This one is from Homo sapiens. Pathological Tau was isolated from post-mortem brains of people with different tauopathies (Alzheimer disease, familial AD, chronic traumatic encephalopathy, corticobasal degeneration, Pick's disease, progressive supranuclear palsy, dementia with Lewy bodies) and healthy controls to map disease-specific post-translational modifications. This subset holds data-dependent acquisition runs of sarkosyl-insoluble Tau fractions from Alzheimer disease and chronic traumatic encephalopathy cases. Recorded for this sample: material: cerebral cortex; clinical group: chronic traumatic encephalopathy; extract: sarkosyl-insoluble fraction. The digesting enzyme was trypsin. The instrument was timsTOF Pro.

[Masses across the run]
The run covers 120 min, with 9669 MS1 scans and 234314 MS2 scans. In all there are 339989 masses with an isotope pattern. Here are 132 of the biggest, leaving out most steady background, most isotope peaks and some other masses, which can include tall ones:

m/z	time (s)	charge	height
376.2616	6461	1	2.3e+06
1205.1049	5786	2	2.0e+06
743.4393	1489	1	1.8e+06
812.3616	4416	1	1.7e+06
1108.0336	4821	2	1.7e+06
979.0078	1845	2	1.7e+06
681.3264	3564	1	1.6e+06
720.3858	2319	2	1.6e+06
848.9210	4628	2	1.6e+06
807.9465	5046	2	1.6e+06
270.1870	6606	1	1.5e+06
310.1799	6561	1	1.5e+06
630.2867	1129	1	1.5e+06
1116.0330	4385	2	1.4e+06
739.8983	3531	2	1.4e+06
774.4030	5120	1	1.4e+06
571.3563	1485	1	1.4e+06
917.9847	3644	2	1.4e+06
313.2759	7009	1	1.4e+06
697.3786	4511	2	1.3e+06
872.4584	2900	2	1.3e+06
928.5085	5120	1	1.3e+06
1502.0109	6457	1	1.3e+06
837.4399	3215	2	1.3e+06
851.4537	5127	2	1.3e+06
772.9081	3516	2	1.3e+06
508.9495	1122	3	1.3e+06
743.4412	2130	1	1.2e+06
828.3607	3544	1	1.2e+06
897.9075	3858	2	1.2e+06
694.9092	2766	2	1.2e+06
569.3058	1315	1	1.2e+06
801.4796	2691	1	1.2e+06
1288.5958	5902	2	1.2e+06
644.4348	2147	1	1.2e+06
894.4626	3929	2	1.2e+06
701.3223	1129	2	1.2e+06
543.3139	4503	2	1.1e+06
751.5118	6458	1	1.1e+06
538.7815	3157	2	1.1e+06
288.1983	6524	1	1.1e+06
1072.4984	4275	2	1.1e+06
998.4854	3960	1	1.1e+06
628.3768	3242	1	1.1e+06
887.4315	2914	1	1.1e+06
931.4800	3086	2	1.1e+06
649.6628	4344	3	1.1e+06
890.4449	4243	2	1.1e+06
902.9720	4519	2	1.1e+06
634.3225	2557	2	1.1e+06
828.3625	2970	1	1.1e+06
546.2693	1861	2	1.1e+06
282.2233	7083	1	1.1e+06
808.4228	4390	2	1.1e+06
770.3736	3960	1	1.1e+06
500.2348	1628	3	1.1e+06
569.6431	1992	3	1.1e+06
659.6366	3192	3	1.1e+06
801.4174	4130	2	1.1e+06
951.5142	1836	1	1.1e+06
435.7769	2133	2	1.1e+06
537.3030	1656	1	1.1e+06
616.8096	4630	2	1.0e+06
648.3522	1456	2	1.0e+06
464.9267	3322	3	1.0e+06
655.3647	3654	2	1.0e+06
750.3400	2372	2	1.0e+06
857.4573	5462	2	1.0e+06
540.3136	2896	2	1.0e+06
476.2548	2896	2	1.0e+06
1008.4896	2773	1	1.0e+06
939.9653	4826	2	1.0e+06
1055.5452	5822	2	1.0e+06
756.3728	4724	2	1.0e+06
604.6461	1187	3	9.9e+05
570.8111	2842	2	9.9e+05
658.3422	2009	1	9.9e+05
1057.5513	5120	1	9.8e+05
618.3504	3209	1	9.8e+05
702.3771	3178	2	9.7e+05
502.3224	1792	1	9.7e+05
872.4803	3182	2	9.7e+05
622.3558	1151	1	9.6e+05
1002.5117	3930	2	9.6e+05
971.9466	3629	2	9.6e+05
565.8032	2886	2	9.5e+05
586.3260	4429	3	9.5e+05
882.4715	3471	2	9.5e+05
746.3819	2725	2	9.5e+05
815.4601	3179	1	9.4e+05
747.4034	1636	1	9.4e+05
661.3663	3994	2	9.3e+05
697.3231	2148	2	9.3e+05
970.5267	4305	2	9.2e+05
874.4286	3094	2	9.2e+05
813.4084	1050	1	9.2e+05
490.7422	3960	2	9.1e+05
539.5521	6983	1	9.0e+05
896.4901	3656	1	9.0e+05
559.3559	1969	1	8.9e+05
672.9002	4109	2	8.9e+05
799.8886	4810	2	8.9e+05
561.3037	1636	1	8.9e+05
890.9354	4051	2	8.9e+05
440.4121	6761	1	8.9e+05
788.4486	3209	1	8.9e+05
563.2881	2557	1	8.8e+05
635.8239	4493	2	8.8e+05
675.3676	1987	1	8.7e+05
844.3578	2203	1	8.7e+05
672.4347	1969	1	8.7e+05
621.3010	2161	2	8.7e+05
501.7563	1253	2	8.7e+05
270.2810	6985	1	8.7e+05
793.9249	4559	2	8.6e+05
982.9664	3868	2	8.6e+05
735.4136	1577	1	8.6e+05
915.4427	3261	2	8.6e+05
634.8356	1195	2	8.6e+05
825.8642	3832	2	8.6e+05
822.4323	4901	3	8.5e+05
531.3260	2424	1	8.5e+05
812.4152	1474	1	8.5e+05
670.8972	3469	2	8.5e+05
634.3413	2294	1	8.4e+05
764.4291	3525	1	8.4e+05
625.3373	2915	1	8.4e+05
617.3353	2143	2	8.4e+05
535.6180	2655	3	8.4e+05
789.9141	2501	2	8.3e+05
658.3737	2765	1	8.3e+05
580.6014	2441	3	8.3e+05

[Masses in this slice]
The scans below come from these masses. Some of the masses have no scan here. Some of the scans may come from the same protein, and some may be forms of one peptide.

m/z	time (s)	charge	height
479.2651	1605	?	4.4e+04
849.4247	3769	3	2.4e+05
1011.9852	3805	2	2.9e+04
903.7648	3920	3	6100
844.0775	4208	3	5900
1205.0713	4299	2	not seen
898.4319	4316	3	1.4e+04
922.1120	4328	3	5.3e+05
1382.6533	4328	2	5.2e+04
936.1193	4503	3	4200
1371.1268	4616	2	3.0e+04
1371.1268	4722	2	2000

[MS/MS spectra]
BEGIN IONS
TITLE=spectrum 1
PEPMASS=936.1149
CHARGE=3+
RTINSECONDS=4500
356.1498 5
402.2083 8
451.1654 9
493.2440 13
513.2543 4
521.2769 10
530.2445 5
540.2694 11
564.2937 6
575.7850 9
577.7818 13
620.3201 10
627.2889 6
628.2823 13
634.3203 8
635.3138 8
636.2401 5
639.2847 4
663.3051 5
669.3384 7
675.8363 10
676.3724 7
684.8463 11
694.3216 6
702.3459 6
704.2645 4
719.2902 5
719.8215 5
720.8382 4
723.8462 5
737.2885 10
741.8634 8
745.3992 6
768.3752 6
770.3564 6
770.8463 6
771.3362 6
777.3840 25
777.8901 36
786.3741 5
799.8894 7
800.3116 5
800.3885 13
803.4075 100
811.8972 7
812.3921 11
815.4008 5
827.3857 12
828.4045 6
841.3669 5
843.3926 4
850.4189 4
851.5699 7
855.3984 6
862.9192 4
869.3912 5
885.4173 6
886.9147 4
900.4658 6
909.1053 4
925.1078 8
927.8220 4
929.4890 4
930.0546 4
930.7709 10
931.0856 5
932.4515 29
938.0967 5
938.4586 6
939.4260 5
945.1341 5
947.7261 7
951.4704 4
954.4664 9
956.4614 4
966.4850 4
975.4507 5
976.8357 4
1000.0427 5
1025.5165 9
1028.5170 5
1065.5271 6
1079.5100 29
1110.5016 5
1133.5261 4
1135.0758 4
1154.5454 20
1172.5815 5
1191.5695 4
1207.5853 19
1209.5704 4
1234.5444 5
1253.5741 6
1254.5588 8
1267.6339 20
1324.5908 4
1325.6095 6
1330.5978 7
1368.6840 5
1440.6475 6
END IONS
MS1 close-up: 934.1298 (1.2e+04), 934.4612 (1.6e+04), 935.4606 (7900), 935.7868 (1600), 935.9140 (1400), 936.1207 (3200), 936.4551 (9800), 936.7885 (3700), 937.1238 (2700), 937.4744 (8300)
ID: unidentified

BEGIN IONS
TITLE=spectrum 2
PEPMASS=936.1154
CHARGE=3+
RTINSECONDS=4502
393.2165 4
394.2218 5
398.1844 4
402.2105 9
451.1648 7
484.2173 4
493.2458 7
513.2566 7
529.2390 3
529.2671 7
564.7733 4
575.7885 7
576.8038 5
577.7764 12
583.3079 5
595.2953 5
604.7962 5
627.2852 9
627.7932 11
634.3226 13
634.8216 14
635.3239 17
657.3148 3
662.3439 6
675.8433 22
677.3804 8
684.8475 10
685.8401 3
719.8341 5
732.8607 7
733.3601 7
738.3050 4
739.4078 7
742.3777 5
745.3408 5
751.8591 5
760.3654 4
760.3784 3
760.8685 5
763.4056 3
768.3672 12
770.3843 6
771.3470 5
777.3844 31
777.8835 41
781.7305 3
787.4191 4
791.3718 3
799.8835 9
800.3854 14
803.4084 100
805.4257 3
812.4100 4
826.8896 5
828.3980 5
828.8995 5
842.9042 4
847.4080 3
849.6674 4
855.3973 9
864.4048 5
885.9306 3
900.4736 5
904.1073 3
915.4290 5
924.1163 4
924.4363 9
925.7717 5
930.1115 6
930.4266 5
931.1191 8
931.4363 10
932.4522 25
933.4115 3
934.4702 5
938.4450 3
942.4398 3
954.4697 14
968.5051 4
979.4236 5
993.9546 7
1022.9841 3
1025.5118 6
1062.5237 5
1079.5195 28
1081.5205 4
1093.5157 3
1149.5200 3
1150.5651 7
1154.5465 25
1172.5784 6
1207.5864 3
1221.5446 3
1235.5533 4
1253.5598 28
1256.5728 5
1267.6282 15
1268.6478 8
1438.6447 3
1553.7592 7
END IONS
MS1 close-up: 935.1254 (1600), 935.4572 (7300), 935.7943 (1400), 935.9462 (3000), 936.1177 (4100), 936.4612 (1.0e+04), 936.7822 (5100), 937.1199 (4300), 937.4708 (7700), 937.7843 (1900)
ID: [+26.0157]-AYHEQLSVAEITNAC[+71.0371]FEPANQM[+15.9949]VK (30%)
Fragment matches:
803.4084  y(7)+
777.8835  b(14)++ iso1
777.3844  b(14)++
1253.5598  y(10)+
1079.5195  y(9)+
1154.5465  b(10)+
932.4522  y(8)+
675.8433  b(12)-H2O++
635.3239  y(5)+
1267.6282  b(11)+
954.4697  b(8)+
634.8216  b(11)++ iso1
634.3226  b(11)++
577.7764  b(10)++
768.3672  b(6)+
684.8475  b(12)++
402.2105  y(7)++
855.3973  b(7)+
627.2852  y(10)++
451.1648  int(C[+71.0371]FE)
993.9546  b(17)-NH3++
733.3601  b(13)-NH3++
513.2566  b(9)++
732.8607  b(13)-H2O++
1553.7592  b(14)+
739.4078  y(7)-CH4SO+
1025.5118  b(9)+
930.1115  precursor-H2O+++
930.4266  precursor-NH3+++
826.8896  y(14)++
915.4290  y(8)-NH3+
864.4048  b(15)++
719.8341  y(12)++
1235.5533  y(10)-H2O+
398.1844  b(3)+
393.2165  y(3)+
1438.6447  y(12)+

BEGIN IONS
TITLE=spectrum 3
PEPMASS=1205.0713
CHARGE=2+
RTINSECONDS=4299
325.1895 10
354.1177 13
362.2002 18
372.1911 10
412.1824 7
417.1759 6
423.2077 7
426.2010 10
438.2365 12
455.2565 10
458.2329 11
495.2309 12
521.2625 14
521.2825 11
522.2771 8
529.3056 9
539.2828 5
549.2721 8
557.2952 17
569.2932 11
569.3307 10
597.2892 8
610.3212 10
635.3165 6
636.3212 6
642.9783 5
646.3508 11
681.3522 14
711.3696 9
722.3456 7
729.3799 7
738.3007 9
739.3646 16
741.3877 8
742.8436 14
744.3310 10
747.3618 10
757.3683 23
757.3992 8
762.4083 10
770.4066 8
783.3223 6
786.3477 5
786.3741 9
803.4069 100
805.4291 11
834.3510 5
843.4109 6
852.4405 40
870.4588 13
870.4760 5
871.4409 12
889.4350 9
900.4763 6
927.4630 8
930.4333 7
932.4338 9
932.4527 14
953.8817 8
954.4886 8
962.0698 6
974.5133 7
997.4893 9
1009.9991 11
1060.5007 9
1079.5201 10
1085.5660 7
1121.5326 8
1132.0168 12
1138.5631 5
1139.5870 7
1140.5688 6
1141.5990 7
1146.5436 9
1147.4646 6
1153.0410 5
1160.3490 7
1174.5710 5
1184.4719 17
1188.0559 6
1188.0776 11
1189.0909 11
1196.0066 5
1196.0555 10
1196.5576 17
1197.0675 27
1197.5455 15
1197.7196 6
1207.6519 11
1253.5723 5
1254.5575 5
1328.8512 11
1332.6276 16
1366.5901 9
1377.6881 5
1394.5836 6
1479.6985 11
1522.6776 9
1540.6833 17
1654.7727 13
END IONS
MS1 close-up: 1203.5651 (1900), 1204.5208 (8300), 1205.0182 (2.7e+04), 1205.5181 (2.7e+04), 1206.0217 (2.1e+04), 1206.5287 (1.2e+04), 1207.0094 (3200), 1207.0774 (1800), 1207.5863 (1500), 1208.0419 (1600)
ID: EQLSVAEITNAC[+71.0371]FEPANQM[+15.9949]VK (99%)
Fragment matches:
803.4069  y(7)+
852.4405  b(8)-H2O+
1197.0675  precursor-NH3++ iso1
757.3683  b(7)+
557.2952  b(5)+
1196.5576  precursor-NH3++
739.3646  b(7)-H2O+
932.4527  y(8)+
870.4588  b(8)+
521.2825  y(4)+
458.2329  b(4)+
610.3212  b(6)-H2O+
1196.0555  precursor-H2O++
1079.5201  y(9)+
786.3741  y(7)-NH3+
1522.6776  y(13)-NH3+
954.4886  b(9)-NH3+
729.3799  a(7)+
1085.5660  b(10)+
412.1824  int(EPAN)
1140.5688  y(20)++
635.3165  y(5)+
1253.5723  y(10)+
539.2828  b(5)-H2O+
1138.5631  b(11)-H2O+

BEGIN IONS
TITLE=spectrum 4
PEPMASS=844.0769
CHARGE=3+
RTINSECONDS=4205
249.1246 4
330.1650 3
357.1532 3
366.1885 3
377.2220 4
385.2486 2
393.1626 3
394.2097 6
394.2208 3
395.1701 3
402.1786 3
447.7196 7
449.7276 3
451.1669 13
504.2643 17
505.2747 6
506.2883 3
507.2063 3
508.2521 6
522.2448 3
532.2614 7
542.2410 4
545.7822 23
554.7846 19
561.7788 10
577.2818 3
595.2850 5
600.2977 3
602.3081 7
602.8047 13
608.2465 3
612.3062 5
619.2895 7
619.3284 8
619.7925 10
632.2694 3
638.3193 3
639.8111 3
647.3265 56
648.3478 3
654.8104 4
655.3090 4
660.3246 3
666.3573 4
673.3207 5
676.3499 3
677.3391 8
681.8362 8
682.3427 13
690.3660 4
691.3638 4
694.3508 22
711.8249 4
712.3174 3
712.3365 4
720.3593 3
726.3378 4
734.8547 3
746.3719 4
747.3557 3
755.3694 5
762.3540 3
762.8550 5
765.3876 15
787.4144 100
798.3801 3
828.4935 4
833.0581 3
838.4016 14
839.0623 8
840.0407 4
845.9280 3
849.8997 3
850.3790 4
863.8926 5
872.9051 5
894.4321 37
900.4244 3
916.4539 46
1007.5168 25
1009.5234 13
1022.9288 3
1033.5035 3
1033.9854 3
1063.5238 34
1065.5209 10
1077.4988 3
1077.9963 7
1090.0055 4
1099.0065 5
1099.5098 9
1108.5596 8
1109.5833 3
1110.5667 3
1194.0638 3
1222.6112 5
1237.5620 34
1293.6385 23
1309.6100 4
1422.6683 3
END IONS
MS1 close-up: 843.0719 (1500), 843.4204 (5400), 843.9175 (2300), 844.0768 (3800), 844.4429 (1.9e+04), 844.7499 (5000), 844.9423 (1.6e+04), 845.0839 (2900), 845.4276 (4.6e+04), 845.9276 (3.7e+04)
ID: HEQLSVAEITNAC[+71.0371]FEPANQMVK (99%)
Fragment matches:
787.4144  y(7)+
647.3265  b(12)++
916.4539  y(8)+
894.4321  b(8)+
1063.5238  y(9)+
1237.5620  y(10)+
1007.5168  b(9)+
1293.6385  b(12)+
545.7822  b(10)-H2O++
694.3508  b(6)+
554.7846  b(10)++
504.2643  b(9)++
765.3876  b(7)+
838.4016  precursor-NH3+++
451.1669  int(C[+71.0371]FE)
602.8047  b(11)-H2O++
619.7925  y(10)++ iso1
1108.5596  b(10)+
619.3284  y(5)+
447.7196  b(8)++
619.2895  y(10)++
532.2614  y(9)++
508.2521  b(4)+
394.2097  y(7)++
505.2747  y(4)+
755.3694  y(20)+++
595.2850  b(5)+
863.8926  b(15)-NH3++
1222.6112  b(11)+
655.3090  y(11)++ iso1
377.2220  y(3)+
654.8104  y(11)++
711.8249  y(12)++
666.3573  a(6)+
542.2410  int(PANQM)
690.3660  y(6)+
393.1626  int(AC[+71.0371]F)
395.1701  b(3)+
577.2818  b(5)-H2O+
507.2063  int(NAC[+71.0371]F)
449.7276  y(8)-H2O++
676.3499  b(6)-H2O+
762.3540  y(13)++
638.3193  b(12)-H2O++
1422.6683  y(12)+
1077.4988  b(19)++

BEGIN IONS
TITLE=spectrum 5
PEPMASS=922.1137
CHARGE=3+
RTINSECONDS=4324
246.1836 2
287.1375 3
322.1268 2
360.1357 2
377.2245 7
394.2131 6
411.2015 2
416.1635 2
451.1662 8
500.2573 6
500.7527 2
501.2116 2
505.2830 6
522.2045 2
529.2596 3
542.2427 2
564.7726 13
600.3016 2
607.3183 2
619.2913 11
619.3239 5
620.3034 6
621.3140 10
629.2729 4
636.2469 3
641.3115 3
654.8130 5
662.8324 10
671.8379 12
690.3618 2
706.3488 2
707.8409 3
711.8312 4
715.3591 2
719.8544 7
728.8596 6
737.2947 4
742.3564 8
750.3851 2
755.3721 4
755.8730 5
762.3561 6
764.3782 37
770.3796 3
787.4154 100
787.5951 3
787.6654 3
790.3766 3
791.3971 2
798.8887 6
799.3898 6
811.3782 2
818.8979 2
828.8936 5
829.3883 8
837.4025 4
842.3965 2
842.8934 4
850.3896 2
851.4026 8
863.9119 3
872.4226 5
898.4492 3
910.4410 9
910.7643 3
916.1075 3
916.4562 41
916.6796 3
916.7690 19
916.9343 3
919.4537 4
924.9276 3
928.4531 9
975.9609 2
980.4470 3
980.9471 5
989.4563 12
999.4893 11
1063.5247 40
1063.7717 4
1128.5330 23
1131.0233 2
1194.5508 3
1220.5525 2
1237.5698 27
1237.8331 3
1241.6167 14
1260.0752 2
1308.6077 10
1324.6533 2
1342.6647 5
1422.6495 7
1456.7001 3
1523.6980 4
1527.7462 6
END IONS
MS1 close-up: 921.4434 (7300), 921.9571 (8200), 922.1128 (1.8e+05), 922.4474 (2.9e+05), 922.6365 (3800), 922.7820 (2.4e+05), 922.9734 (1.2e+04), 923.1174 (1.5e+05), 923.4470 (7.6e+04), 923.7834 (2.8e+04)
Against scan 4, this peptide measures about 234.11 Da heavier. Recurring here: scan 4's y(8)+, y(9)+, y(10)+, y(10)++, y(11)++, y(12)+, y(12)++ and y(13)++. Shifted by that mass: that scan's b(3)+ to 629.2729 (b(5)+ here), b(4)+ to 742.3564 (b(6)+ here), b(5)+ to 829.3883 (b(7)+ here), b(6)+ to 928.4531 (b(8)+ here), b(7)+ to 999.4893 (b(9)+ here).
ID: AYHEQLSVAEITNAC[+71.0371]FEPANQMVK (99%)
Fragment matches:
787.4154  y(7)+
916.4562  y(8)+
1063.5247  y(9)+
764.3782  b(14)++
1237.5698  y(10)+
1128.5330  b(10)+
1241.6167  b(11)+
564.7726  b(10)++
989.4563  b(17)++
671.8379  b(12)++
619.2913  y(10)++
999.4893  b(9)+
621.3140  b(11)++
662.8324  b(12)-H2O++
1308.6077  y(11)+
928.4531  b(8)+
910.4410  b(8)-H2O+
742.3564  b(6)+
829.3883  b(7)+
451.1662  int(C[+71.0371]FE)
851.4026  b(15)++
377.2245  y(3)+
719.8544  b(13)-H2O++
1422.6495  y(12)+
1527.7462  b(14)+
505.2830  y(4)+
394.2131  y(7)++
728.8596  b(13)++
762.3561  y(13)++
500.2573  b(9)++
980.9471  b(17)-NH3++
619.3239  y(5)+
1342.6647  b(12)+
755.8730  b(14)-NH3++
654.8130  y(11)++
711.8312  y(12)++
755.3721  b(14)-H2O++
629.2729  b(5)+
842.8934  b(15)-NH3++
1523.6980  y(13)+
924.9276  b(16)++
898.4492  y(8)-H2O+
1194.5508  b(21)++
980.4470  b(17)-H2O++
916.1075  precursor-H2O+++
1456.7001  b(13)+
770.3796  y(7)-NH3+
641.3115  int(PANQMV)
287.1375  int(TNA)
842.3965  b(15)-H2O++
690.3618  y(6)+
811.3782  b(7)-H2O+
246.1836  y(2)+
818.8979  y(14)++
411.2015  int(PANQ)
1220.5525  y(10)-NH3+
522.2045  int(AC[+71.0371]FE)
360.1357  int(NAC[+71.0371])
501.2116  b(4)+
1260.0752  b(22)++
542.2427  int(PANQM)
1324.6533  b(12)-H2O+

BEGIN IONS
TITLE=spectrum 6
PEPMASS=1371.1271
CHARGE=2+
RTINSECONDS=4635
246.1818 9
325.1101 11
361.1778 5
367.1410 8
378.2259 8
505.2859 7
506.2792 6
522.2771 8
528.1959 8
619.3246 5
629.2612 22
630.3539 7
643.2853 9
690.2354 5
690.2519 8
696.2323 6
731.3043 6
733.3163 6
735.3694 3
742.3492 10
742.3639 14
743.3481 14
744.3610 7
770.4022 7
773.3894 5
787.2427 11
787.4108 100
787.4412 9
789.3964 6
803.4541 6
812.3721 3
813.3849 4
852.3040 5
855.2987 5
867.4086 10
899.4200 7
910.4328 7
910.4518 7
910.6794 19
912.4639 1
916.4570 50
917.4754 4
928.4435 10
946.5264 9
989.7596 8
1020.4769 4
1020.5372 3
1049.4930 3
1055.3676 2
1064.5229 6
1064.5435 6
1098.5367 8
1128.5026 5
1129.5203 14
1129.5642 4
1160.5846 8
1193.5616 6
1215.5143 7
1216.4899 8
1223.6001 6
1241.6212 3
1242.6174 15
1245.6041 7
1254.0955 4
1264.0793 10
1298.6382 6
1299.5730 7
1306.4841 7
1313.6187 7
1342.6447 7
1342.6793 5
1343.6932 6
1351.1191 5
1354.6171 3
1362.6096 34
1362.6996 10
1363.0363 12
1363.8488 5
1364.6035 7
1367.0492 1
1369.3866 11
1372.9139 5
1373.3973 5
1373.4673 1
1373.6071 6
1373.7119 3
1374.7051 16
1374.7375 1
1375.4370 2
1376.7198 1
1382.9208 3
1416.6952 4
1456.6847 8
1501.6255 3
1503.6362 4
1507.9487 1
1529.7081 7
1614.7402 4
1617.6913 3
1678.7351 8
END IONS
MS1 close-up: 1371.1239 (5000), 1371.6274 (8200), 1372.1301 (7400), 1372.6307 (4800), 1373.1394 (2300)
Against scan 5, this peptide measures about 23.08 Da lighter. The peaks in common include scan 5's b(11)+, b(12)+, b(13)+, y(2)+, y(4)+, y(5)+, y(7)+ and y(8)+.
ID: AYHEQLSVAEITNAC[+47.9847]FEPANQMVK (85%)
Fragment matches:
787.4108  y(7)+
916.4570  y(8)+
1362.6096  precursor-NH3++
629.2612  b(5)+
928.4435  b(8)+
742.3492  b(6)+
246.1818  y(2)+
1456.6847  b(13)+
1678.7351  b(15)+
505.2859  y(4)+
899.4200  y(8)-NH3+
910.4328  b(8)-H2O+
1223.6001  b(11)-H2O+
1343.6932  b(12)+ iso1
619.3246  y(5)+
1342.6793  b(12)+
1254.0955  y(22)++
812.3721  b(7)-NH3+
1241.6212  b(11)+

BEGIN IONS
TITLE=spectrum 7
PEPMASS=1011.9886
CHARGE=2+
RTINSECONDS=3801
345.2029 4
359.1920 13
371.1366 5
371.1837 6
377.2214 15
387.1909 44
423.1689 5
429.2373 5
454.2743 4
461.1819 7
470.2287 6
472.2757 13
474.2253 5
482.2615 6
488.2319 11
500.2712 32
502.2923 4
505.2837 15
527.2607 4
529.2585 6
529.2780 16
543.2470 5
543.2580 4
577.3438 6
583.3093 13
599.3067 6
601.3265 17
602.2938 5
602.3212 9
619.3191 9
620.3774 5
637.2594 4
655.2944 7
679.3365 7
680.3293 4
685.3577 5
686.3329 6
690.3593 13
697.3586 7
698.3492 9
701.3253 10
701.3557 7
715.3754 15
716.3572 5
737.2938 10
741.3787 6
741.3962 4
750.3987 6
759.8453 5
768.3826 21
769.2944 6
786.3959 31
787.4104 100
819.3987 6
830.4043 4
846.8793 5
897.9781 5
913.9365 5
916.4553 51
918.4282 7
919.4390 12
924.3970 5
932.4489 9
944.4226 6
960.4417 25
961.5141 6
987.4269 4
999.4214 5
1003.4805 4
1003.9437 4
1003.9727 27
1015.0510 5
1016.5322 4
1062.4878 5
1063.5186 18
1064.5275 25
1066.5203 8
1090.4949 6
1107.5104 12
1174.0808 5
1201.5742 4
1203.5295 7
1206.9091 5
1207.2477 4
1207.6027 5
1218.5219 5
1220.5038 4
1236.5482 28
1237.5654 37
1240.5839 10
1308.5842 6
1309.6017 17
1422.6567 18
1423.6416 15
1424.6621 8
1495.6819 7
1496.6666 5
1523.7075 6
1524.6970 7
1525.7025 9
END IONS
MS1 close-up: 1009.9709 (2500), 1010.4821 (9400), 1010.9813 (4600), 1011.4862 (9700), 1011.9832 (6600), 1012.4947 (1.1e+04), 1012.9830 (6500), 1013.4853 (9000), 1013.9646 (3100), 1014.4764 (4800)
Relative to scan 4, this peptide measures about 507.25 Da lighter. Shared peaks include scan 4's y(4)+, y(5)+, y(6)+, y(7)+, y(8)+, y(9)+, y(10)+ and y(12)+. Shifted by that mass: scan 4's b(8)+ to 387.1909 (b(4)+ here), b(9)+ to 500.2712 (b(5)+ here), b(10)+ to 601.3265 (b(6)+ here), b(11)+ to 715.3754 (b(7)+ here), b(12)+ to 786.3959 (b(8)+ here).
ID: SVAEITNAC[+71.0371]FEPANQMVK (99%)
Fragment matches:
787.4104  y(7)+
916.4553  y(8)+
387.1909  b(4)+
1237.5654  y(10)+
500.2712  b(5)+
786.3959  b(8)+
1236.5482  b(11)+
960.4417  b(9)+
768.3826  b(8)-H2O+
1422.6567  y(12)+
1063.5186  y(9)+
601.3265  b(6)+
715.3754  b(7)+
377.2214  y(3)+
505.2837  y(4)+
359.1920  a(4)+
583.3093  b(6)-H2O+
472.2757  a(5)+
690.3593  y(6)+
1107.5104  b(10)+
698.3492  b(7)-NH3+
619.3191  y(5)+
932.4489  a(9)+
697.3586  b(7)-H2O+
461.1819  int(TNAC[+71.0371])
1090.4949  b(10)-NH3+
1523.7075  y(13)+
1308.5842  y(11)+
482.2615  b(5)-H2O+
602.2938  y(5)-NH3+
1218.5219  b(11)-H2O+
1003.4805  precursor-NH3++

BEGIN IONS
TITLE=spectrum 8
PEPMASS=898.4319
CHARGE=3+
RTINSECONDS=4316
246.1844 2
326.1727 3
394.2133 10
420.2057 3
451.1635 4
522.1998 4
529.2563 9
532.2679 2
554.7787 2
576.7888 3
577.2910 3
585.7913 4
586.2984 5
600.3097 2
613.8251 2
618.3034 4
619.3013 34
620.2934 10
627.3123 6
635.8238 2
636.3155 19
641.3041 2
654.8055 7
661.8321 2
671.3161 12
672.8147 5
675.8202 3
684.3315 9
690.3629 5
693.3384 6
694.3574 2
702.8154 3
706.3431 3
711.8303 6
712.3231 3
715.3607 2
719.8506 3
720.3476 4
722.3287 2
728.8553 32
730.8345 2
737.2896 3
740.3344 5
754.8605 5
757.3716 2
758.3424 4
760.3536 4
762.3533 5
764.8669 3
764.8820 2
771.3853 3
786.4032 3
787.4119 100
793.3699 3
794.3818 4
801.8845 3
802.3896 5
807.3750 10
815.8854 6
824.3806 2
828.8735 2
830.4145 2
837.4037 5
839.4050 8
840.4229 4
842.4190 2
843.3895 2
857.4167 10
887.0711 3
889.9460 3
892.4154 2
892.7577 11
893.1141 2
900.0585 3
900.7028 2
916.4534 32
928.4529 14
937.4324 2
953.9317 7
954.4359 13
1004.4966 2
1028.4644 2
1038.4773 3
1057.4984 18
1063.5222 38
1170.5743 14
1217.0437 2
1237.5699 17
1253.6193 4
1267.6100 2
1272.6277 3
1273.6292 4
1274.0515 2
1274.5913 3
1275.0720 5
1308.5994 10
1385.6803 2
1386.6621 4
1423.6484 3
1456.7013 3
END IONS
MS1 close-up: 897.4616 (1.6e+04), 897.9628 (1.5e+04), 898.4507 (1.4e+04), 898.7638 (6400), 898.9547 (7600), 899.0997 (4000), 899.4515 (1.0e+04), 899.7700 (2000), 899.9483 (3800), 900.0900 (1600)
Compared with scan 5, the neutral mass is about 71.05 Da lighter. The peaks in common include scan 5's y(7)++, y(8)+, y(9)+, y(10)+, y(11)+, y(11)++, y(12)++ and y(13)++. Shifted by that mass: scan 5's b(6)+ to 671.3161 (b(5)+ here), b(7)+ to 758.3424 (b(6)+ here), b(8)+ to 857.4167 (b(7)+ here), b(9)+ to 928.4529 (b(8)+ here), b(10)+ to 1057.4984 (b(9)+ here).
ID: YHEQLSVAEITNAC[+71.0371]FEPANQMVK (99%)
Fragment matches:
787.4119  y(7)+
1063.5222  y(9)+
916.4534  y(8)+
728.8553  b(13)++
636.3155  b(11)++
1057.4984  b(9)+
1237.5699  y(10)+
928.4529  b(8)+
1170.5743  b(10)+
954.4359  b(16)++ iso1
671.3161  b(5)+
892.7577  precursor-NH3+++
394.2133  y(7)++
807.3750  b(14)-NH3++
1308.5994  y(11)+
857.4167  b(7)+
529.2563  b(9)++
684.3315  b(12)-H2O++
839.4050  b(7)-H2O+
953.9317  b(16)++
654.8055  y(11)++
711.8303  y(12)++
627.3123  b(11)-H2O++
693.3384  b(12)++
815.8854  b(14)++
762.3533  y(13)++
740.3344  b(6)-H2O+
690.3629  y(6)+
451.1635  int(C[+71.0371]FE)
1253.6193  b(11)-H2O+
758.3424  b(6)+
522.1998  int(AC[+71.0371]FE)
720.3476  b(13)-NH3++
585.7913  b(10)++
1456.7013  b(13)+
719.8506  b(13)-H2O++
702.8154  y(12)-H2O++
420.2057  b(7)-H2O++
577.2910  b(10)-NH3++
576.7888  b(10)-H2O++
1385.6803  b(12)+
641.3041  int(PANQMV)
532.2679  y(9)++
246.1844  y(2)+
892.4154  precursor-H2O+++

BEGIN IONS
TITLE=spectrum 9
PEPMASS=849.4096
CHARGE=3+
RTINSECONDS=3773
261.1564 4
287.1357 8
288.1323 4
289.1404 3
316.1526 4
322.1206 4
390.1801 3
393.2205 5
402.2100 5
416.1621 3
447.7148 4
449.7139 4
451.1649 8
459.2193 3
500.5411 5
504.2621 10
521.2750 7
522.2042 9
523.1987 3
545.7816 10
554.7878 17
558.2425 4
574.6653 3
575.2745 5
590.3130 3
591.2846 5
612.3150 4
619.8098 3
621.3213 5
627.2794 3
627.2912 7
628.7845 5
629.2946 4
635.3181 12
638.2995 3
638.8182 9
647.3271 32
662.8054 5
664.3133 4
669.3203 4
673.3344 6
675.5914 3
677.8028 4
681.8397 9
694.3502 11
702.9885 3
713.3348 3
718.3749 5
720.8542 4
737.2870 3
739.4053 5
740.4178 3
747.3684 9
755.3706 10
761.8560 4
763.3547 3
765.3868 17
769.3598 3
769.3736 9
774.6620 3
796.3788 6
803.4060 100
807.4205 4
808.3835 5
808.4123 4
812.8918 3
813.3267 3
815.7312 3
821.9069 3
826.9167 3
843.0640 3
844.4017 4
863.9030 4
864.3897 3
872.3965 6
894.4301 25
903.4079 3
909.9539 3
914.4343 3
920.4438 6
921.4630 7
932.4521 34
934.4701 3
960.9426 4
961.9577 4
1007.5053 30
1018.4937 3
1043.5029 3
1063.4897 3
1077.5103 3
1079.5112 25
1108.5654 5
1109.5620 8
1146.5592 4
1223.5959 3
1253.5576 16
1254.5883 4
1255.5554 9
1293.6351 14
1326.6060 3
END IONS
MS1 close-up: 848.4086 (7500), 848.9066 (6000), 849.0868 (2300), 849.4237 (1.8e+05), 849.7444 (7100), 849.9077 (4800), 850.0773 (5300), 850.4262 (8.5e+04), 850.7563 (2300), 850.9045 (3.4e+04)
Relative to scan 4, this peptide measures about 16.00 Da heavier. The peaks in common include that scan's b(8)++, b(9)+, b(9)++, b(10)+, b(10)++, b(12)+, b(12)++ and b(19)++. Shifted by that mass, divided by the ion's charge: scan 4's y(3)+ to 393.2205, y(4)+ to 521.2750, y(5)+ to 635.3181, y(7)+ to 803.4060, y(7)++ to 402.2100.
ID: HEQLSVAEITNAC[+71.0371]FEPANQM[+15.9949]VK (99%)
Fragment matches:
803.4060  y(7)+
932.4521  y(8)+
647.3271  b(12)++
1007.5053  b(9)+
1079.5112  y(9)+
894.4301  b(8)+
765.3868  b(7)+
554.7878  b(10)++
1253.5576  y(10)+
1293.6351  b(12)+
635.3181  y(5)+
694.3502  b(6)+
545.7816  b(10)-H2O++
504.2621  b(9)++
747.3684  b(7)-H2O+
522.2042  int(AC[+71.0371]FE)
638.8182  b(12)-NH3++
287.1357  int(TNA)
451.1649  int(C[+71.0371]FE)
521.2750  y(4)+
627.2912  y(10)++
872.3965  b(15)++
402.2100  y(7)++
393.2205  y(3)+
1108.5654  b(10)+
662.8054  y(11)++
739.4053  y(7)-CH4SO+
447.7148  b(8)++
863.9030  b(15)-NH3++
322.1206  int(C[+71.0371]F)
914.4343  y(8)-H2O+
1077.5103  b(19)++
289.1404  b(5)-H2O++

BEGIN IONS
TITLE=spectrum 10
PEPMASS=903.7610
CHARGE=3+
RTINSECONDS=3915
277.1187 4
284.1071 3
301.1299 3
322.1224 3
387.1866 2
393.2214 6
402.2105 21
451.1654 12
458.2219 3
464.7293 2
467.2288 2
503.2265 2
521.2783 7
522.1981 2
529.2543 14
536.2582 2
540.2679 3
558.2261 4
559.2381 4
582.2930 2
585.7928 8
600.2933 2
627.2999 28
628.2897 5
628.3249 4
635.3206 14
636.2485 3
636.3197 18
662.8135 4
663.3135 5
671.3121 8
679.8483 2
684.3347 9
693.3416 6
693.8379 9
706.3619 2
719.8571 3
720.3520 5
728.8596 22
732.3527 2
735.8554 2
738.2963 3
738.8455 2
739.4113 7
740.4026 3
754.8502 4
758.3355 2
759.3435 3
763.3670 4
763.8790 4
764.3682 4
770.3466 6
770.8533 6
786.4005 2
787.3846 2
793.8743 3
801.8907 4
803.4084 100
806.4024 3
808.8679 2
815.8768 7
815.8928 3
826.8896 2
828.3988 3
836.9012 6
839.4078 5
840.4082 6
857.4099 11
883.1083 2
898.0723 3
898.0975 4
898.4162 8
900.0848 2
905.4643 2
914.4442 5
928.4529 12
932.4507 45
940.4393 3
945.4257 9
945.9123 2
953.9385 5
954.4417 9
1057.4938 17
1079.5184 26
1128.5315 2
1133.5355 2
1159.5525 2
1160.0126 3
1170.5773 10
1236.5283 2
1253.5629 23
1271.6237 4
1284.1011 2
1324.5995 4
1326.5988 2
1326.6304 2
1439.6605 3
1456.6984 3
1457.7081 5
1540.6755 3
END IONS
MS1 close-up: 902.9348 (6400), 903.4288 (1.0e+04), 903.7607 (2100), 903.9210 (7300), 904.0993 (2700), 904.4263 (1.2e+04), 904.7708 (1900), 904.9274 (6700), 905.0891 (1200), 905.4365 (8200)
Relative to scan 8, this peptide measures about 15.99 Da heavier. The peaks in common include scan 8's b(10)+, b(10)++, b(11)++, b(12)++, b(13)+, b(13)++, b(14)++ and b(16)++. Moved by the same mass, divided by the ion's charge: scan 8's y(6)+ to 706.3619, y(7)+ to 803.4084, y(7)++ to 402.2105, y(8)+ to 932.4507, y(9)+ to 1079.5184.
ID: YHEQLSVAEITNAC[+71.0371]FEPANQM[+15.9949]VK (99%)
Fragment matches:
803.4084  y(7)+
932.4507  y(8)+
627.2999  b(11)-H2O++
1079.5184  y(9)+
1253.5629  y(10)+
728.8596  b(13)++
402.2105  y(7)++
636.3197  b(11)++
1057.4938  b(9)+
529.2543  b(9)++
635.3206  y(5)+
928.4529  b(8)+
451.1654  int(C[+71.0371]FE)
857.4099  b(7)+
1170.5773  b(10)+
954.4417  b(16)++ iso1
693.8379  b(12)++ iso1
945.4257  b(16)-NH3++
684.3347  b(12)-H2O++
585.7928  b(10)++
671.3121  b(5)+
521.2783  y(4)+
815.8768  b(14)++
739.4113  y(7)-CH4SO+
770.8533  y(13)++ iso1
393.2214  y(3)+
770.3466  y(13)++
693.3416  b(12)++
663.3135  y(11)++ iso1
839.4078  b(7)-H2O+
914.4442  y(8)-H2O+
720.3520  b(13)-NH3++
953.9385  b(16)++
1457.7081  b(13)+ iso1
1324.5995  y(11)+
277.1187  int(FE)
1271.6237  b(11)+
558.2261  b(4)+
662.8135  y(11)++
301.1299  b(2)+
719.8571  b(13)-H2O++
1456.6984  b(13)+
458.2219  y(8)-NH3++
898.0723  precursor-NH3+++
322.1224  int(C[+71.0371]F)
540.2679  y(9)++
1439.6605  b(13)-NH3+
387.1866  int(SVAE)
1236.5283  y(10)-NH3+
706.3619  y(6)+
522.1981  int(AC[+71.0371]FE)
826.8896  y(14)++
758.3355  b(6)+
464.7293  b(8)++

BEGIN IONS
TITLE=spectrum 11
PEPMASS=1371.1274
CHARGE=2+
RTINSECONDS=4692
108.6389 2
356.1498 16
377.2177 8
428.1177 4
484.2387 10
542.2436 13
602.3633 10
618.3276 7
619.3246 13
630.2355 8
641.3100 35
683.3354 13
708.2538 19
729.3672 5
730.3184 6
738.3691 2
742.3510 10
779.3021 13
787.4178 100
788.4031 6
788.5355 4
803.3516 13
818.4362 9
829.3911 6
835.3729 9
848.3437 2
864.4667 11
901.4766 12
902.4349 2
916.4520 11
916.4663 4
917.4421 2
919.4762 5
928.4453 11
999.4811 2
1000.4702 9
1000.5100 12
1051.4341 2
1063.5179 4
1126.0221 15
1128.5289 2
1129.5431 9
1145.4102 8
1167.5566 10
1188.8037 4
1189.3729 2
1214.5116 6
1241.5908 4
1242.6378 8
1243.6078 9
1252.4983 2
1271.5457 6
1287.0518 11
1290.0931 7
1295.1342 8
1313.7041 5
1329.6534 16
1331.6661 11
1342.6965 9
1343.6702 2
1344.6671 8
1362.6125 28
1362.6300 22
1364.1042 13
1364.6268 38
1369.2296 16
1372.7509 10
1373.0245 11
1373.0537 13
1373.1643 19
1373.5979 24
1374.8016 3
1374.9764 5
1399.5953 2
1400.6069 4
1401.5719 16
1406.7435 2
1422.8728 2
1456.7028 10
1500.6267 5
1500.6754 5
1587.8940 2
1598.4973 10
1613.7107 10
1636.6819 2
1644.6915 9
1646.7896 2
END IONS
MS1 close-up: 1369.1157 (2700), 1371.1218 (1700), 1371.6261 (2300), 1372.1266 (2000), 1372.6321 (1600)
Same precursor as scan 6. Recurring here: scan 6's b(6)+, b(8)+, b(13)+, y(5)+, y(7)+ and y(8)+.
ID: AYHEQLSVAEITNAC[+47.9847]FEPANQMVK (90%)
Fragment matches:
787.4178  y(7)+
641.3100  int(PANQMV)
1362.6125  precursor-NH3++
619.3246  y(5)+
928.4453  b(8)+
916.4520  y(8)+
742.3510  b(6)+
1456.7028  b(13)+
1613.7107  y(14)+
1000.4702  y(18)++
377.2177  y(3)+
1214.5116  y(10)+
829.3911  b(7)+
1500.6267  y(13)+
1063.5179  y(9)+
1399.5953  y(12)+
999.4811  b(9)+
1128.5289  b(10)+

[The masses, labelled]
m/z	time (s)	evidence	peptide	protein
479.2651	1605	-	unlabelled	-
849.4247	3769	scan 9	HEQLSVAEITNAC[+71.0371]FEPANQM[+15.9949]VK	TUBA1A (or a close relative)
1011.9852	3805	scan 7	SVAEITNAC[+71.0371]FEPANQMVK	TUBA1A (or a close relative)
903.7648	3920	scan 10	YHEQLSVAEITNAC[+71.0371]FEPANQM[+15.9949]VK	TUBA1A (or a close relative)
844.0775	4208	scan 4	HEQLSVAEITNAC[+71.0371]FEPANQMVK	TUBA1A (or a close relative)
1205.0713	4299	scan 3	EQLSVAEITNAC[+71.0371]FEPANQM[+15.9949]VK	TUBA1A (or a close relative)
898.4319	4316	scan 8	YHEQLSVAEITNAC[+71.0371]FEPANQMVK	TUBA1A (or a close relative)
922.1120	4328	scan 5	AYHEQLSVAEITNAC[+71.0371]FEPANQMVK	TUBA1A (or a close relative)
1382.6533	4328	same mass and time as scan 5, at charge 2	AYHEQLSVAEITNAC[+71.0371]FEPANQMVK	TUBA1A (or a close relative)
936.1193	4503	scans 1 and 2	[+26.0157]-AYHEQLSVAEITNAC[+71.0371]FEPANQM[+15.9949]VK (only a guess)	TUBA1A (or a close relative), if the peptide is right
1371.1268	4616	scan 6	AYHEQLSVAEITNAC[+47.9847]FEPANQMVK	TUBA1A (or a close relative)
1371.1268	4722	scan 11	AYHEQLSVAEITNAC[+47.9847]FEPANQMVK	TUBA1A (or a close relative)

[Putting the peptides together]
- Scans 3, 4, 5, 6, 7, 8, 9, 10 and 11: 5 peptides of Tubulin alpha-1A chain (TUBA1A, Q71U36). These scans cover residues 281-304 of its 451 residues. Each could also come from a close relative. Scan 2 may belong here too.